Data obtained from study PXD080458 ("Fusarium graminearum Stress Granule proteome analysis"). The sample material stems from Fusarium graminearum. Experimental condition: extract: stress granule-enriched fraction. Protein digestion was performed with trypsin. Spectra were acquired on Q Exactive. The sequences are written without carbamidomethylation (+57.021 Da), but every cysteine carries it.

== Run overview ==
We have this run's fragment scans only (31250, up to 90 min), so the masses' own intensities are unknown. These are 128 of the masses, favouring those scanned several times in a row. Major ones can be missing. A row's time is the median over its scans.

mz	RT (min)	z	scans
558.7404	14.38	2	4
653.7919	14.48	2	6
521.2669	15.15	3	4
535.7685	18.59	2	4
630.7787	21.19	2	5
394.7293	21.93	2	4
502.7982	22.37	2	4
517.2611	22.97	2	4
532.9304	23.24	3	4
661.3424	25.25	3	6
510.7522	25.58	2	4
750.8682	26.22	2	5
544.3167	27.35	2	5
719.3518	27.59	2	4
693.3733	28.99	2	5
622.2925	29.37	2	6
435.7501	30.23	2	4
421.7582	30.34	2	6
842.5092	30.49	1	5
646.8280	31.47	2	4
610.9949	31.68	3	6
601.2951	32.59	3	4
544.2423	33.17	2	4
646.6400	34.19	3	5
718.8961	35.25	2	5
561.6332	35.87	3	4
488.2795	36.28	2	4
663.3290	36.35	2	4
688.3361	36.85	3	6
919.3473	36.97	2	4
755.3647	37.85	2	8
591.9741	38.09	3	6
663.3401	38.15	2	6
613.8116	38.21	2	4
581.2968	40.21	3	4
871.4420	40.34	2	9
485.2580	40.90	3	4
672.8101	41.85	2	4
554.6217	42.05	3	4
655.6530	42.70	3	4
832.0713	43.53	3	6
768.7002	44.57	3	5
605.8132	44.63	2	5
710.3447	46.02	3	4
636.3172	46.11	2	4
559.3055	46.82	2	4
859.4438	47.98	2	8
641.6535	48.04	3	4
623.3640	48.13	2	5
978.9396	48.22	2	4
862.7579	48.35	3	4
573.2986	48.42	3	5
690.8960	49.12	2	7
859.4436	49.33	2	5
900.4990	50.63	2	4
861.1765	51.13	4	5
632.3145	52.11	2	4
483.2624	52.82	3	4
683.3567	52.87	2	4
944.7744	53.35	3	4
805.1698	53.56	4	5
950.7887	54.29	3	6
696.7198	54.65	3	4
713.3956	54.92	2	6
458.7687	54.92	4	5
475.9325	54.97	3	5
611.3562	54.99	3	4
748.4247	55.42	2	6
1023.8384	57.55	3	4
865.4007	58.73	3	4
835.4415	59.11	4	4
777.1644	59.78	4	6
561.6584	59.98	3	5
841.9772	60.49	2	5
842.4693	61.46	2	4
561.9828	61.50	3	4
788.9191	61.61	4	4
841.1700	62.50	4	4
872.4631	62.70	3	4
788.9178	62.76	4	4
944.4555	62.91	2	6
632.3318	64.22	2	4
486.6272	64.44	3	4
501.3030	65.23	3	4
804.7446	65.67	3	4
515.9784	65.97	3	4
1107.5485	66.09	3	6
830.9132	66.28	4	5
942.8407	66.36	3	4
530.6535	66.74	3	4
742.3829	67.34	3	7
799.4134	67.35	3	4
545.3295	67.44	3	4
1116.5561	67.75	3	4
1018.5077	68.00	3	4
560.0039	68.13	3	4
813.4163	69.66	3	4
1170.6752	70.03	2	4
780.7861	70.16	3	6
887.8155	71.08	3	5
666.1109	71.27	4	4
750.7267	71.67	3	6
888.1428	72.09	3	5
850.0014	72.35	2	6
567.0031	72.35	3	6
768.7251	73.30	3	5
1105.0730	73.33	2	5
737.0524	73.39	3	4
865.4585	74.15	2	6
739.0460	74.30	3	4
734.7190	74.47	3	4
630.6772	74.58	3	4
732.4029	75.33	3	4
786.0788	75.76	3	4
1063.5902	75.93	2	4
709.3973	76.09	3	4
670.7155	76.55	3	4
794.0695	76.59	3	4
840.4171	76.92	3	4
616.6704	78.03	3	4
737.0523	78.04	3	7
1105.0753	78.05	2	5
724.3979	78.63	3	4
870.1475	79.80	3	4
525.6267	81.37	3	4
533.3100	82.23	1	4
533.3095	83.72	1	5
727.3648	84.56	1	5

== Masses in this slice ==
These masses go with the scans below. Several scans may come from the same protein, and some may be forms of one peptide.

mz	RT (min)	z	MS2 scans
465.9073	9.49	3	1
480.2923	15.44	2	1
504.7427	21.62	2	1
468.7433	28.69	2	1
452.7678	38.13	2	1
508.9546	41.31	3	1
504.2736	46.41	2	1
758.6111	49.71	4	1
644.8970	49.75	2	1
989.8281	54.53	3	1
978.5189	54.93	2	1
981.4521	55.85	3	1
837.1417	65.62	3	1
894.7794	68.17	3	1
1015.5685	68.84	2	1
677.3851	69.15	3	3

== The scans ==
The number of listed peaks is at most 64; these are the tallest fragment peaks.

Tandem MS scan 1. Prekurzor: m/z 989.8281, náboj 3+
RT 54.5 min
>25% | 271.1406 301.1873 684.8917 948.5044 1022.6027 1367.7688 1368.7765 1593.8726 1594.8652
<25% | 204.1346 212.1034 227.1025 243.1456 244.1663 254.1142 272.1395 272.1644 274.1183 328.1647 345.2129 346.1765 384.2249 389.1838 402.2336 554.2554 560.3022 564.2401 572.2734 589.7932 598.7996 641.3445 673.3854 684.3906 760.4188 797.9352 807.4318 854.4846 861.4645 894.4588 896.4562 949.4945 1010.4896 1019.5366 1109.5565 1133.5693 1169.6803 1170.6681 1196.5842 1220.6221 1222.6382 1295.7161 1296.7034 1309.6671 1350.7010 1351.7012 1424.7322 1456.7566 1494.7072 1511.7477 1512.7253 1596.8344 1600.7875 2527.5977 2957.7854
Best hit: SLALEGVHSTSNLFSGFSNASTSLGTTPGK (almost certain)
Fragment ions: 301.1873 -> y3; 948.5044 -> y10; 1309.6671 -> b13; 402.2336 -> y4; 1220.6221 -> y13; 1196.5842 -> b12; 560.3022 -> y6; 1019.5366 -> y11; 384.2249 -> y4-H2O; 1456.7566 -> b14; 861.4645 -> y9; 1010.4896 -> b20^2; 1133.5693 -> y12; 244.1663 -> a3; 204.1346 -> y2; 598.7996 -> b12^2; 272.1395 -> y6-NH3^2; 760.4188 -> y8; 272.1644 -> b3; 1511.7477 -> y16; 589.7932 -> b12-H2O^2; 1600.7875 -> b16; 807.4318 -> b8; 894.4588 -> b9; 673.3854 -> y7; 1494.7072 -> y16-NH3
Likely interfering peptide: NGVIPEPTFPGAVNVIQPK (2+, m/z 989.04): 271.1406 -> b3; 1022.6027 -> y10; 1109.5565 -> b11; 1367.7688 -> y13

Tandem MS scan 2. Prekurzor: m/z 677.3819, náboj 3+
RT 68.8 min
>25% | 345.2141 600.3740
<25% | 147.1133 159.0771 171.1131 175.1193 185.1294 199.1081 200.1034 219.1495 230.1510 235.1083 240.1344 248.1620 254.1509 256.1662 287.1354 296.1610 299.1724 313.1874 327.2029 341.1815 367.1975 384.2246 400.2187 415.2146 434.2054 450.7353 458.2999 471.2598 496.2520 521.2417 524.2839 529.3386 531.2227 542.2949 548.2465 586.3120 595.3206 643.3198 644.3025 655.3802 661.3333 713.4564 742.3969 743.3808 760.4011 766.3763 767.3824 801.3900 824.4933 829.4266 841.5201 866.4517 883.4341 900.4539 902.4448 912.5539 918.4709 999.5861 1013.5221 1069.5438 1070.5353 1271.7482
Best hit: FSQANLVSAISAQLAAIPTK (almost certain)
Fragment ions: 345.2141 -> y3; 600.3740 -> y6; 713.4564 -> y7; 999.5861 -> y10; 661.3333 -> b6; 458.2999 -> y4; 147.1133 -> y1; 248.1620 -> y2; 760.4011 -> b7; 529.3386 -> y5; 287.1354 -> int(SQA); 918.4709 -> b9; 548.2465 -> b5; 327.2029 -> y3-H2O; 256.1662 -> y5-H2O^2; 159.0771 -> int(SA); 200.1034 -> int(QA); 841.5201 -> y8; 199.1081 -> int(PT); 912.5539 -> y9; 644.3025 -> b6-NH3; 384.2246 -> int(AQLA); 824.4933 -> y8-NH3; 829.4266 -> b8-H2O; 900.4539 -> b9-H2O; 230.1510 -> y2-H2O; 743.3808 -> b7-NH3; 400.2187 -> int(ISAQ); 171.1131 -> int(PT-CO); 299.1724 -> int(ANL); 434.2054 -> b4; 313.1874 -> int(AQL); 643.3198 -> b6-H2O; 185.1294 -> int(AI); 531.2227 -> b5-NH3; 235.1083 -> b2; 742.3969 -> b7-H2O

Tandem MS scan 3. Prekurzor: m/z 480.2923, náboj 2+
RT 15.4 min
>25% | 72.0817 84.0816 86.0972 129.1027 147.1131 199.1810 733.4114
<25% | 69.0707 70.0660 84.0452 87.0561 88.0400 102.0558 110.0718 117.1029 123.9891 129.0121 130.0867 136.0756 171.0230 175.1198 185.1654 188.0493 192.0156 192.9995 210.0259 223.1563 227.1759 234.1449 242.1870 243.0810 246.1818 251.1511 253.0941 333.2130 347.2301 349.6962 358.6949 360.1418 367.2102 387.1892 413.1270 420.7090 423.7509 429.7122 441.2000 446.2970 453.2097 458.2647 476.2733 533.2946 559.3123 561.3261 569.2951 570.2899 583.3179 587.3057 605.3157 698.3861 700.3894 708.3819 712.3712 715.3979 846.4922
Best hit: ILKEETVK (almost certain)
Fragment ions: 86.0972 -> imm L/I; 129.1027 -> y1-H2O; 199.1810 -> a2; 733.4114 -> y6; 72.0817 -> imm V; 147.1131 -> y1; 84.0816 -> imm K-NH3; 130.0867 -> y1-NH3; 423.7509 -> y7^2; 605.3157 -> y5; 367.2102 -> y6^2; 846.4922 -> y7; 358.6949 -> y6-NH3^2; 227.1759 -> b2; 587.3057 -> y5-H2O; 347.2301 -> y3; 246.1818 -> y2; 234.1449 -> b4-NH3^2; 476.2733 -> y4; 715.3979 -> y6-H2O; 242.1870 -> int(LK); 458.2647 -> y4-H2O; 360.1418 -> int(EET); 102.0558 -> imm E; 387.1892 -> int(KEE); 84.0452 -> imm E-H2O
Likely interfering peptide: VCHDISVK (2+, m/z 479.24): 333.2130 -> y3; 446.2970 -> y4; 561.3261 -> y5; 698.3861 -> y6

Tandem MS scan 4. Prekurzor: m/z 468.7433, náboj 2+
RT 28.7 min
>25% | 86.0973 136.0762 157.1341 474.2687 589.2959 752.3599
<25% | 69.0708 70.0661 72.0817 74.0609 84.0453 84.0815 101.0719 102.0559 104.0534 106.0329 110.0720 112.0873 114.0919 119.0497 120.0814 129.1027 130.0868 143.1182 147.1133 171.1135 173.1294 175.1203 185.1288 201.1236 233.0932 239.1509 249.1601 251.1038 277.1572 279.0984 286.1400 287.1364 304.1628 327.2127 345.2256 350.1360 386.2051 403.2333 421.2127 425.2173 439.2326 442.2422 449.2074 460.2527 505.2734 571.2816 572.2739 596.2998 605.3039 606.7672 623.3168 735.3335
Best hit: AIYDAVRE (almost certain)
Fragment ions: 157.1341 -> a2; 86.0973 -> imm L/I; 752.3599 -> y6; 136.0762 -> imm Y; 474.2687 -> y4; 589.2959 -> y5; 185.1288 -> b2; 72.0817 -> imm V; 279.0984 -> int(YD); 350.1360 -> int(YDA); 84.0453 -> imm E-H2O; 287.1364 -> y2-NH3; 249.1601 -> int(IY-CO); 251.1038 -> int(YD-CO); 403.2333 -> y3; 304.1628 -> y2; 102.0559 -> imm E; 143.1182 -> int(AV-CO); 449.2074 -> int(YDAV); 735.3335 -> y6-NH3; 386.2051 -> y3-NH3; 572.2739 -> y5-NH3; 442.2422 -> int(DAVR); 112.0873 -> imm R-NH3; 571.2816 -> y5-H2O; 171.1135 -> int(AV); 277.1572 -> int(IY); 286.1400 -> int(DAV); 327.2127 -> int(AVR)

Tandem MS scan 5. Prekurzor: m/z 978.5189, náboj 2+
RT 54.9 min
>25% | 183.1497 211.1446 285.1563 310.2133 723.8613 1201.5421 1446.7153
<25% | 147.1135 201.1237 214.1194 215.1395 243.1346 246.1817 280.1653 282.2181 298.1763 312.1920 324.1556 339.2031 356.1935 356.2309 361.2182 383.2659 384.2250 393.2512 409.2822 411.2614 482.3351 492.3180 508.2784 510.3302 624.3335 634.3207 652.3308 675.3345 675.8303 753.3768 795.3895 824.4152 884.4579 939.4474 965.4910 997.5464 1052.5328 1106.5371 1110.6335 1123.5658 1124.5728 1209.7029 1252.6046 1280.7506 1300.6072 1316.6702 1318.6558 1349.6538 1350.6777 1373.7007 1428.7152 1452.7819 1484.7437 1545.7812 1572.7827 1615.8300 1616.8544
Best hit: VTPIVPPEASGITADFDVK (almost certain)
Fragment ions: 1446.7153 -> y14; 723.8613 -> y14^2; 211.1446 -> int(PI); 310.2133 -> int(PIV); 183.1497 -> int(PI-CO); 411.2614 -> b4; 510.3302 -> b5; 280.1653 -> b3-H2O; 1349.6538 -> y13; 246.1817 -> y2; 383.2659 -> a4; 795.3895 -> y7; 492.3180 -> b5-H2O; 1428.7152 -> y14-H2O; 508.2784 -> y4; 1545.7812 -> y15; 1052.5328 -> y10; 298.1763 -> b3; 675.8303 -> y13^2 M+1; 965.4910 -> y9; 1106.5371 -> y11-NH3; 215.1395 -> int(IT); 675.3345 -> y13^2; 147.1135 -> y1; 312.1920 -> int(TPI); 324.1556 -> int(PPE); 1124.5728 -> y11 M+1; 1123.5658 -> y11; 201.1237 -> b2; 393.2512 -> b4-H2O; 1252.6046 -> y12; 482.3351 -> a5

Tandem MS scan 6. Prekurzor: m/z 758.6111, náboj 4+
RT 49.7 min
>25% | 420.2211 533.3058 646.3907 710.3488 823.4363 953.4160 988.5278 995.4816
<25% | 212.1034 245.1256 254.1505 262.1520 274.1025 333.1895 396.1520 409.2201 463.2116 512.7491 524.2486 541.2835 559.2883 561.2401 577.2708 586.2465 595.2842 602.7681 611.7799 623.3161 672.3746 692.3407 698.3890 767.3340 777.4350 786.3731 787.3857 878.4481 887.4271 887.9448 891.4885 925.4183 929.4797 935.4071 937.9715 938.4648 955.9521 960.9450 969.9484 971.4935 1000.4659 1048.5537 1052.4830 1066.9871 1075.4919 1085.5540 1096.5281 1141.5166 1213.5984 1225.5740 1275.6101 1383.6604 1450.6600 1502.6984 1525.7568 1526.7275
Best hit: unidentified

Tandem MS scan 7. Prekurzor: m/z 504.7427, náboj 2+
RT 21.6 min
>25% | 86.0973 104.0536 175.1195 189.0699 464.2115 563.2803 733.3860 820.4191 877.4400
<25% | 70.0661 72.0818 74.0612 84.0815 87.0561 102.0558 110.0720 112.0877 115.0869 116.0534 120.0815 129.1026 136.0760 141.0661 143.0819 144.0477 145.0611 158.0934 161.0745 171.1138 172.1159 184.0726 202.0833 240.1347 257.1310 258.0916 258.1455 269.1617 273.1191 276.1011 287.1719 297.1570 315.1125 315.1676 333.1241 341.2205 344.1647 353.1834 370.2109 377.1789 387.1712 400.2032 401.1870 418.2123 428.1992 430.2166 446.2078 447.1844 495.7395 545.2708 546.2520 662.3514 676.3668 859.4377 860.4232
Best hit: MGSGLVSSDR (almost certain)
Fragment ions: 104.0536 -> imm M; 563.2803 -> y5; 464.2115 -> y4; 877.4400 -> y9; 175.1195 -> y1; 189.0699 -> b2; 733.3860 -> y7; 820.4191 -> y8; 86.0973 -> imm L/I; 676.3668 -> y6; 161.0745 -> a2; 418.2123 -> a5; 276.1011 -> b3; 859.4377 -> y9-H2O; 377.1789 -> y3; 315.1676 -> int(GSGL); 72.0818 -> imm V; 258.1455 -> int(SGL); 430.2166 -> y9-H2O^2; 240.1347 -> int(SGL-H2O); 145.0611 -> int(GS); 333.1241 -> b4; 315.1125 -> b4-H2O; 184.0726 -> int(GSG-H2O); 446.2078 -> b5; 447.1844 -> y4-NH3; 258.0916 -> b3-H2O; 273.1191 -> y2-NH3; 202.0833 -> int(GSG); 546.2520 -> y5-NH3; 495.7395 -> prec-H2O^2; 112.0877 -> imm R-NH3; 428.1992 -> b5-H2O; 171.1138 -> int(GL); 158.0934 -> y1-NH3

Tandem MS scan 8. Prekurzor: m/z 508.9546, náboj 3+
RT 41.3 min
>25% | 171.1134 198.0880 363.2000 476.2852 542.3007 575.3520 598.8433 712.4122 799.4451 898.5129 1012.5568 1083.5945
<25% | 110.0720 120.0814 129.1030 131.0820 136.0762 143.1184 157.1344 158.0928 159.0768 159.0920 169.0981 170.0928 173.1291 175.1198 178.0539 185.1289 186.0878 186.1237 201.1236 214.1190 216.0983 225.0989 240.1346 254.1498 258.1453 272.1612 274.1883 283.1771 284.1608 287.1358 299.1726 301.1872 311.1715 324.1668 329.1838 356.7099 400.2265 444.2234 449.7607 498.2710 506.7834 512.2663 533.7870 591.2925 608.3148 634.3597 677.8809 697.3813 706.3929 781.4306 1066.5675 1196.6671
Best hit: LGSALANVSHVISTR (almost certain)
Fragment ions: 799.4451 -> y7; 1012.5568 -> y9; 171.1134 -> b2; 542.3007 -> y10^2; 575.3520 -> y5; 1083.5945 -> y10; 476.2852 -> y4; 712.4122 -> y6; 198.0880 -> int(GSA-H2O); 898.5129 -> y8; 598.8433 -> y11^2; 363.2000 -> y3; 175.1198 -> y1; 506.7834 -> y9^2; 201.1236 -> int(IS); 143.1184 -> a2; 110.0720 -> imm H; 400.2265 -> y7^2; 186.0878 -> int(AN); 240.1346 -> b3-H2O; 173.1291 -> int(IS-CO); 131.0820 -> int(SA-CO); 185.1289 -> int(AL); 216.0983 -> int(GSA); 159.0768 -> int(SA); 449.7607 -> y8^2; 157.1344 -> int(AL-CO); 186.1237 -> int(NV-CO); 356.7099 -> y6^2; 258.1453 -> b3; 311.1715 -> b4-H2O; 301.1872 -> a4; 329.1838 -> b4; 272.1612 -> int(SAL); 299.1726 -> int(LAN); 677.8809 -> y13^2; 706.3929 -> y14^2; 225.0989 -> int(SH); 254.1498 -> int(SAL-H2O); 324.1668 -> int(VSH); 697.3813 -> y14-H2O^2; 634.3597 -> y12^2; 533.7870 -> y10-NH3^2; 214.1190 -> int(NV); 498.2710 -> y9-NH3^2; 781.4306 -> y7-H2O; 158.0928 -> y1-NH3; 1066.5675 -> y10-NH3

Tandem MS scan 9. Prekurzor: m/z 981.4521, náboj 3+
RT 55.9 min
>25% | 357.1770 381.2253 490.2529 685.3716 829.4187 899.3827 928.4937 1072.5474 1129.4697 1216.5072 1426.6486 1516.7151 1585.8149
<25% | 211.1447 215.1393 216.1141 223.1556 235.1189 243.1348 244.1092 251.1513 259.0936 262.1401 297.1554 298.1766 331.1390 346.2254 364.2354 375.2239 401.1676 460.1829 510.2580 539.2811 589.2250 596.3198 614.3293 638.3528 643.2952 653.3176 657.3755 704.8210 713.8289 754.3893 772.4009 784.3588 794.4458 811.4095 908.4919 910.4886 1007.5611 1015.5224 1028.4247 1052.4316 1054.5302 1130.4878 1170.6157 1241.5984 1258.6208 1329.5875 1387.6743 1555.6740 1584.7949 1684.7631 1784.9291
Best hit: HLLSYASGVSGWEEPLSTEDMYDLDK (almost certain)
Fragment ions: 1426.6486 -> y12; 1216.5072 -> y10; 928.4937 -> b9; 1072.5474 -> b11; 829.4187 -> b8; 1516.7151 -> b14; 1129.4697 -> y9; 490.2529 -> y4; 899.3827 -> y7; 685.3716 -> b6; 1258.6208 -> b12; 784.3588 -> y6; 1015.5224 -> b10; 1054.5302 -> b11-H2O; 1387.6743 -> b13; 1028.4247 -> y8; 713.8289 -> y12^2; 251.1513 -> b2; 1329.5875 -> y11; 653.3176 -> y5; 614.3293 -> b5; 262.1401 -> y2; 375.2239 -> y3; 910.4886 -> b9-H2O; 211.1447 -> int(PL); 772.4009 -> b7; 1555.6740 -> y13; 298.1766 -> int(PLS); 346.2254 -> b3-H2O; 704.8210 -> y12-H2O^2; 596.3198 -> b5-H2O; 643.2952 -> int(PLSTED); 811.4095 -> b8-H2O; 244.1092 -> int(GW); 331.1390 -> int(SGW); 223.1556 -> a2; 216.1141 -> int(GW-CO); 364.2354 -> b3; 460.1829 -> int(SGWE); 259.0936 -> int(EE); 754.3893 -> b7-H2O; 657.3755 -> a6
Likely interfering peptide: LENVTVLGDDVTVGDEIYVNGGSVLPHK (3+, m/z 980.51): 243.1348 -> b2; 357.1770 -> b3; 381.2253 -> y3; 908.4919 -> y9; 1007.5611 -> y10; 1784.9291 -> y17

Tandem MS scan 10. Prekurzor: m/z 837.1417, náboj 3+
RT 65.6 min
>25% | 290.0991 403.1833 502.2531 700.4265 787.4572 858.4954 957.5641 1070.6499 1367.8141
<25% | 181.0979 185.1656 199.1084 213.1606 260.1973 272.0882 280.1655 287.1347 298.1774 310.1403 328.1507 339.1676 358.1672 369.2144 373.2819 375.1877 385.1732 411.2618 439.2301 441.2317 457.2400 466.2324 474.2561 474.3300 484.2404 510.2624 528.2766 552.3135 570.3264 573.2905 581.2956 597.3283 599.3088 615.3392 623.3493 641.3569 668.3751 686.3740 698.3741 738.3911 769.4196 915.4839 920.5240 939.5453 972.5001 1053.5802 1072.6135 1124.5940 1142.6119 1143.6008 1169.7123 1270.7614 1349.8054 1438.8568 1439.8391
Best hit: SSDLVLATQGVAPTVLVASPETLLK (almost certain)
Fragment ions: 858.4954 -> y8; 787.4572 -> y7; 957.5641 -> y9; 700.4265 -> y6; 290.0991 -> b3; 403.1833 -> b4; 1070.6499 -> y10; 1367.8141 -> y13; 502.2531 -> b5; 615.3392 -> b6; 375.1877 -> a4; 411.2618 -> int(PTVL); 484.2404 -> b5-H2O; 181.0979 -> int(PT-H2O); 686.3740 -> b7; 474.2561 -> a5; 474.3300 -> y4; 272.0882 -> b3-H2O; 185.1656 -> int(LV-CO); 280.1655 -> int(PTV-H2O); 298.1774 -> int(PTV); 213.1606 -> int(LV); 972.5001 -> b10; 328.1507 -> int(PET); 1438.8568 -> y14; 1142.6119 -> b12; 199.1084 -> int(PT); 385.1732 -> b4-H2O; 1124.5940 -> b12-H2O; 1349.8054 -> y13-H2O; 597.3283 -> b6-H2O; 373.2819 -> y3; 287.1347 -> int(TQG); 1169.7123 -> y11; 939.5453 -> y9-H2O; 915.4839 -> b9; 260.1973 -> y2; 310.1403 -> int(PET-H2O); 369.2144 -> int(VAPT); 1270.7614 -> y12

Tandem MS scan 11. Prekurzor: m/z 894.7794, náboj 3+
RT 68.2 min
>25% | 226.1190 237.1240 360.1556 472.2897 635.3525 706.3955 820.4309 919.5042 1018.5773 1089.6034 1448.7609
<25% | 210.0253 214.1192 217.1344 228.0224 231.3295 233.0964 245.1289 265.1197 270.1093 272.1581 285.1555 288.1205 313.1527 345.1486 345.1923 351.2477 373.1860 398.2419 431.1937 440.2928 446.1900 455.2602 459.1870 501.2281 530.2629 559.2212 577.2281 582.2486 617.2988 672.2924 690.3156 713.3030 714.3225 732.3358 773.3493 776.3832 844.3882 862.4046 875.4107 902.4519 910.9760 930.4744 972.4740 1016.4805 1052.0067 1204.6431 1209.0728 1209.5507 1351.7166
Best hit: SAADTMITAPGAFPFDAVVNAYPSLR (almost certain)
Fragment ions: 820.4309 -> y7; 919.5042 -> y8; 472.2897 -> y4; 1448.7609 -> y13; 635.3525 -> y5; 360.1556 -> int(PFD); 706.3955 -> y6; 1018.5773 -> y9; 226.1190 -> int(APG); 1089.6034 -> y10; 1204.6431 -> y11; 345.1923 -> y6-NH3^2; 373.1860 -> int(PGAF); 431.1937 -> int(PFDA); 910.9760 -> y17^2; 530.2629 -> int(PFDAV); 559.2212 -> b6-H2O; 1016.4805 -> b11; 773.3493 -> b8-H2O; 844.3882 -> b9-H2O; 577.2281 -> b6; 1351.7166 -> y12; 690.3156 -> b7; 862.4046 -> b9; 217.1344 -> int(FP-CO); 902.4519 -> y17-NH3^2; 446.1900 -> b5; 455.2602 -> y4-NH3; 245.1289 -> int(FP); 672.2924 -> b7-H2O; 233.0964 -> int(TM); 285.1555 -> int(VNA); 288.1205 -> int(ADT); 214.1192 -> int(VN); 345.1486 -> b4; 270.1093 -> int(ADT-H2O)

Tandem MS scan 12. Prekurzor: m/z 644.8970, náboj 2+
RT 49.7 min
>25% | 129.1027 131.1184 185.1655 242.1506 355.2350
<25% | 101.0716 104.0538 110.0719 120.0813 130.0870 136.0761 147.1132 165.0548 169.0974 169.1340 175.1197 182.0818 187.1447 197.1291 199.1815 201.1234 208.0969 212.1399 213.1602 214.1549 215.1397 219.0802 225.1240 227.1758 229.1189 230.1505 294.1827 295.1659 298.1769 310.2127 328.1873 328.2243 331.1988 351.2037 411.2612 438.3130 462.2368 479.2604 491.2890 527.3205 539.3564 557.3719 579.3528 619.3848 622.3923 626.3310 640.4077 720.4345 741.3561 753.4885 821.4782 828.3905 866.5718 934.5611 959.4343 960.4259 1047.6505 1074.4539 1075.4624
Best hit: unidentified

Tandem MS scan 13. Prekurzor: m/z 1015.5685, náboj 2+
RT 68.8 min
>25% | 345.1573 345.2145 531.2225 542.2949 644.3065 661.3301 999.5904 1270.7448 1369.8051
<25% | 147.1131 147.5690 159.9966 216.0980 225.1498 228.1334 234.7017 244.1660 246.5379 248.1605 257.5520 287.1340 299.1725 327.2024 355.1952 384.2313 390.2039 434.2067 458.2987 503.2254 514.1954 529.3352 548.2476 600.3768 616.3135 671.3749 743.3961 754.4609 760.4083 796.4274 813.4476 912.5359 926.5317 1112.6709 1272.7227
The same neutral mass as scan 2, in a different charge state and at about the same time. Shared peaks include scan 2's y1, y2, y3, y4, y5, y6, y9 and y10.
Best hit: FSQANLVSAISAQLAAIPTK (almost certain)
Fragment ions: 345.2145 -> y3; 1270.7448 -> y13; 1369.8051 -> y14; 661.3301 -> b6; 531.2225 -> b5-NH3; 999.5904 -> y10; 345.1573 -> b3-H2O; 644.3065 -> b6-NH3; 529.3352 -> y5; 548.2476 -> b5; 912.5359 -> y9; 434.2067 -> b4; 1112.6709 -> y11; 458.2987 -> y4; 600.3768 -> y6; 248.1605 -> y2; 216.0980 -> int(SQ); 760.4083 -> b7; 299.1725 -> int(ANL); 327.2024 -> y3-H2O; 287.1340 -> int(SQA); 228.1334 -> int(NL); 147.1131 -> y1

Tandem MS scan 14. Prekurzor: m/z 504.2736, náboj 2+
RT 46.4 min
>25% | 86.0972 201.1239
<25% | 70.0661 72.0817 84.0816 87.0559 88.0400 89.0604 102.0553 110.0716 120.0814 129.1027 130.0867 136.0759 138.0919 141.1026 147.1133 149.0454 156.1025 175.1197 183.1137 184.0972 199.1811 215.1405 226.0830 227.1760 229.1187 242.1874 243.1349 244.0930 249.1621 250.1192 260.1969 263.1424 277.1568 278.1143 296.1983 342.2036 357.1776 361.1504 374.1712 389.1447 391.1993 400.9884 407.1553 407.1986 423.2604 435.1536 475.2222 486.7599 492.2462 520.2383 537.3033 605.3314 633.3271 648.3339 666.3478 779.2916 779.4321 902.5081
Best hit: DLLENYIK (almost certain)
Fragment ions: 201.1239 -> a2; 86.0972 -> imm L/I; 779.4321 -> y6; 229.1187 -> b2; 666.3478 -> y5; 147.1133 -> y1; 357.1776 -> int(LEN); 407.1553 -> int(ENY); 520.2383 -> int(LENY); 537.3033 -> y4; 244.0930 -> int(EN); 260.1969 -> y2; 243.1349 -> int(LE); 130.0867 -> y1-NH3; 84.0816 -> imm K-NH3; 278.1143 -> int(NY); 136.0759 -> imm Y; 129.1027 -> y1-H2O; 423.2604 -> y3; 648.3339 -> y5-H2O; 250.1192 -> int(NY-CO); 88.0400 -> a1; 391.1993 -> int(NYI); 199.1811 -> int(LL-CO); 389.1447 -> int(ENY-H2O); 215.1405 -> int(LE-CO); 249.1621 -> int(YI-CO); 226.0830 -> int(EN-H2O); 277.1568 -> int(YI); 342.2036 -> b3; 242.1874 -> y2-H2O; 102.0553 -> imm E; 227.1760 -> int(LL); 87.0559 -> imm N

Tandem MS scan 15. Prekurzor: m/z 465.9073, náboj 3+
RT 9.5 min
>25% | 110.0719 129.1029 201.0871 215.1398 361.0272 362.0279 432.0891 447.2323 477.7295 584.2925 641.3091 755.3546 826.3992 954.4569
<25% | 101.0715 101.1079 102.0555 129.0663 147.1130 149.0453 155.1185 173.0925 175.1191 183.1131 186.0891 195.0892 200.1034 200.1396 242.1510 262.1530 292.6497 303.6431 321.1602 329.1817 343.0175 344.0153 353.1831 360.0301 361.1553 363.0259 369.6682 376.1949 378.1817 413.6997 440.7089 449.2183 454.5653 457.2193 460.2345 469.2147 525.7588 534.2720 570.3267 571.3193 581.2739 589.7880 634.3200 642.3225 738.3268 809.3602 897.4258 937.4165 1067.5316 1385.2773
Best hit: KAEIGAANGHANSR (almost certain)
Fragment ions: 447.2323 -> y4; 954.4569 -> y10; 110.0719 -> imm H; 477.7295 -> y10^2; 641.3091 -> y6; 755.3546 -> y7; 826.3992 -> y8; 584.2925 -> y5; 201.0871 -> int(AE); 292.6497 -> y5^2; 469.2147 -> y10-NH3^2; 376.1949 -> y3; 413.6997 -> y8^2; 534.2720 -> y11^2; 897.4258 -> y9; 173.0925 -> int(AE-CO); 378.1817 -> y7^2; 937.4165 -> y10-NH3; 200.1396 -> b2; 449.2183 -> y9^2; 175.1191 -> y1; 183.1131 -> b2-NH3; 321.1602 -> y6^2; 589.7880 -> y12-H2O^2; 262.1530 -> y2; 102.0555 -> imm E; 195.0892 -> int(GH); 525.7588 -> y11-NH3^2; 101.1079 -> a1; 242.1510 -> int(IGA); 129.0663 -> int(GA); 329.1817 -> b3; 200.1034 -> int(GAA); 738.3268 -> y7-NH3; 570.3267 -> b6; 460.2345 -> prec-NH3^3; 440.7089 -> y9-NH3^2; 1067.5316 -> y11; 101.0715 -> int(GA-CO); 809.3602 -> y8-NH3; 369.6682 -> y7-NH3^2; 186.0891 -> int(AN)

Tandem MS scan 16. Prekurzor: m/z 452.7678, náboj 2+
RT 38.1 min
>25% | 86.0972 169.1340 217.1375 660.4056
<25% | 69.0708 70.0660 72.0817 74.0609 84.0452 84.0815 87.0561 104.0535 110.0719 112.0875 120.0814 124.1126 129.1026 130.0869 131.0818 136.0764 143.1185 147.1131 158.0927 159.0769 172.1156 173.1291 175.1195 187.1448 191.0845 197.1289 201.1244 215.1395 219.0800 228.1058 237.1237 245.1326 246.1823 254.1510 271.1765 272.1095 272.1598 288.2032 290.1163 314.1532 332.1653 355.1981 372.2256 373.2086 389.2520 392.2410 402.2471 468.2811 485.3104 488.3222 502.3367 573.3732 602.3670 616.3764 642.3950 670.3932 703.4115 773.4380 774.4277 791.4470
Best hit: IMSAITLR (almost certain)
Fragment ions: 86.0972 -> imm L/I; 660.4056 -> y6; 217.1375 -> a2; 791.4470 -> y7; 175.1195 -> y1; 104.0535 -> imm M; 573.3732 -> y5; 502.3367 -> y4; 245.1326 -> b2; 389.2520 -> y3; 372.2256 -> y3-NH3; 215.1395 -> int(IT); 773.4380 -> y7-H2O; 271.1765 -> y2-NH3; 373.2086 -> int(SAIT); 187.1448 -> int(IT-CO); 642.3950 -> y6-H2O; 158.0927 -> y1-NH3; 197.1289 -> int(IT-H2O); 272.1598 -> int(SAI); 288.2032 -> y2; 219.0800 -> int(MS); 131.0818 -> int(SA-CO); 159.0769 -> int(SA); 314.1532 -> b3-H2O; 290.1163 -> int(MSA); 191.0845 -> int(MS-CO); 332.1653 -> b3; 774.4277 -> y7-NH3; 272.1095 -> int(MSA-H2O); 74.0609 -> imm T; 112.0875 -> imm R-NH3; 485.3104 -> y4-NH3; 254.1510 -> int(SAI-H2O)

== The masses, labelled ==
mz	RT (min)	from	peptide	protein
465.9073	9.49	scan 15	KAEIGAANGHANSR	Beta-lactamase-related domain-containing protein (A0A2H3GHQ5)
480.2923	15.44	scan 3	ILKEETVK	Beta-lactamase-related domain-containing protein (A0A2H3GHQ5)
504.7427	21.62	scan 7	MGSGLVSSDR	Beta-lactamase-related domain-containing protein (A0A2H3GHQ5)
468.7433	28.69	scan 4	AIYDAVRE	Beta-lactamase-related domain-containing protein (A0A2H3GHQ5)
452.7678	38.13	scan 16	IMSAITLR	Beta-lactamase-related domain-containing protein (A0A2H3GHQ5)
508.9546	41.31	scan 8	LGSALANVSHVISTR	AMP-dependent synthetase/ligase domain-containing protein (A0A2H3FY31)
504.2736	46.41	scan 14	DLLENYIK	Beta-lactamase-related domain-containing protein (A0A2H3GHQ5)
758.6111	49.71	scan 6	no label	-
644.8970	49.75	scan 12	no label	-
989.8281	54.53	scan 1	SLALEGVHSTSNLFSGFSNASTSLGTTPGK	AMP-dependent synthetase/ligase domain-containing protein (A0A2H3FY31)
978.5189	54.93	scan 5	VTPIVPPEASGITADFDVK	Beta-lactamase-related domain-containing protein (A0A2H3GHQ5)
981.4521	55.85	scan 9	HLLSYASGVSGWEEPLSTEDMYDLDK	Beta-lactamase-related domain-containing protein (A0A2H3GHQ5)
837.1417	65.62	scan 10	SSDLVLATQGVAPTVLVASPETLLK	AMP-dependent synthetase/ligase domain-containing protein (A0A2H3FY31)
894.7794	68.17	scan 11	SAADTMITAPGAFPFDAVVNAYPSLR	AMP-dependent synthetase/ligase domain-containing protein (A0A2H3FY31)
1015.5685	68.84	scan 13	FSQANLVSAISAQLAAIPTK	AMP-dependent synthetase/ligase domain-containing protein (A0A2H3FY31)
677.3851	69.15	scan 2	FSQANLVSAISAQLAAIPTK	AMP-dependent synthetase/ligase domain-containing protein (A0A2H3FY31)

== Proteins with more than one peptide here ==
- Scans 1, 2, 8, 10, 11 and 13: 5 peptides of AMP-dependent synthetase/ligase domain-containing protein (FUG_LOCUS104027, A0A2H3FY31, Gibberella zeae). These scans cover residues 200-225, 300-319, 362-386 and 395-439 of its 560 residues.
- Scans 3, 4, 5, 7, 9, 14, 15 and 16: 8 peptides of Beta-lactamase-related domain-containing protein (FUG_LOCUS431334, A0A2H3GHQ5, Gibberella zeae). These scans cover residues 17-24, 112-137, 206-224, 248-261, 266-273, 281-288, 356-365 and 372-379 of its 379 residues.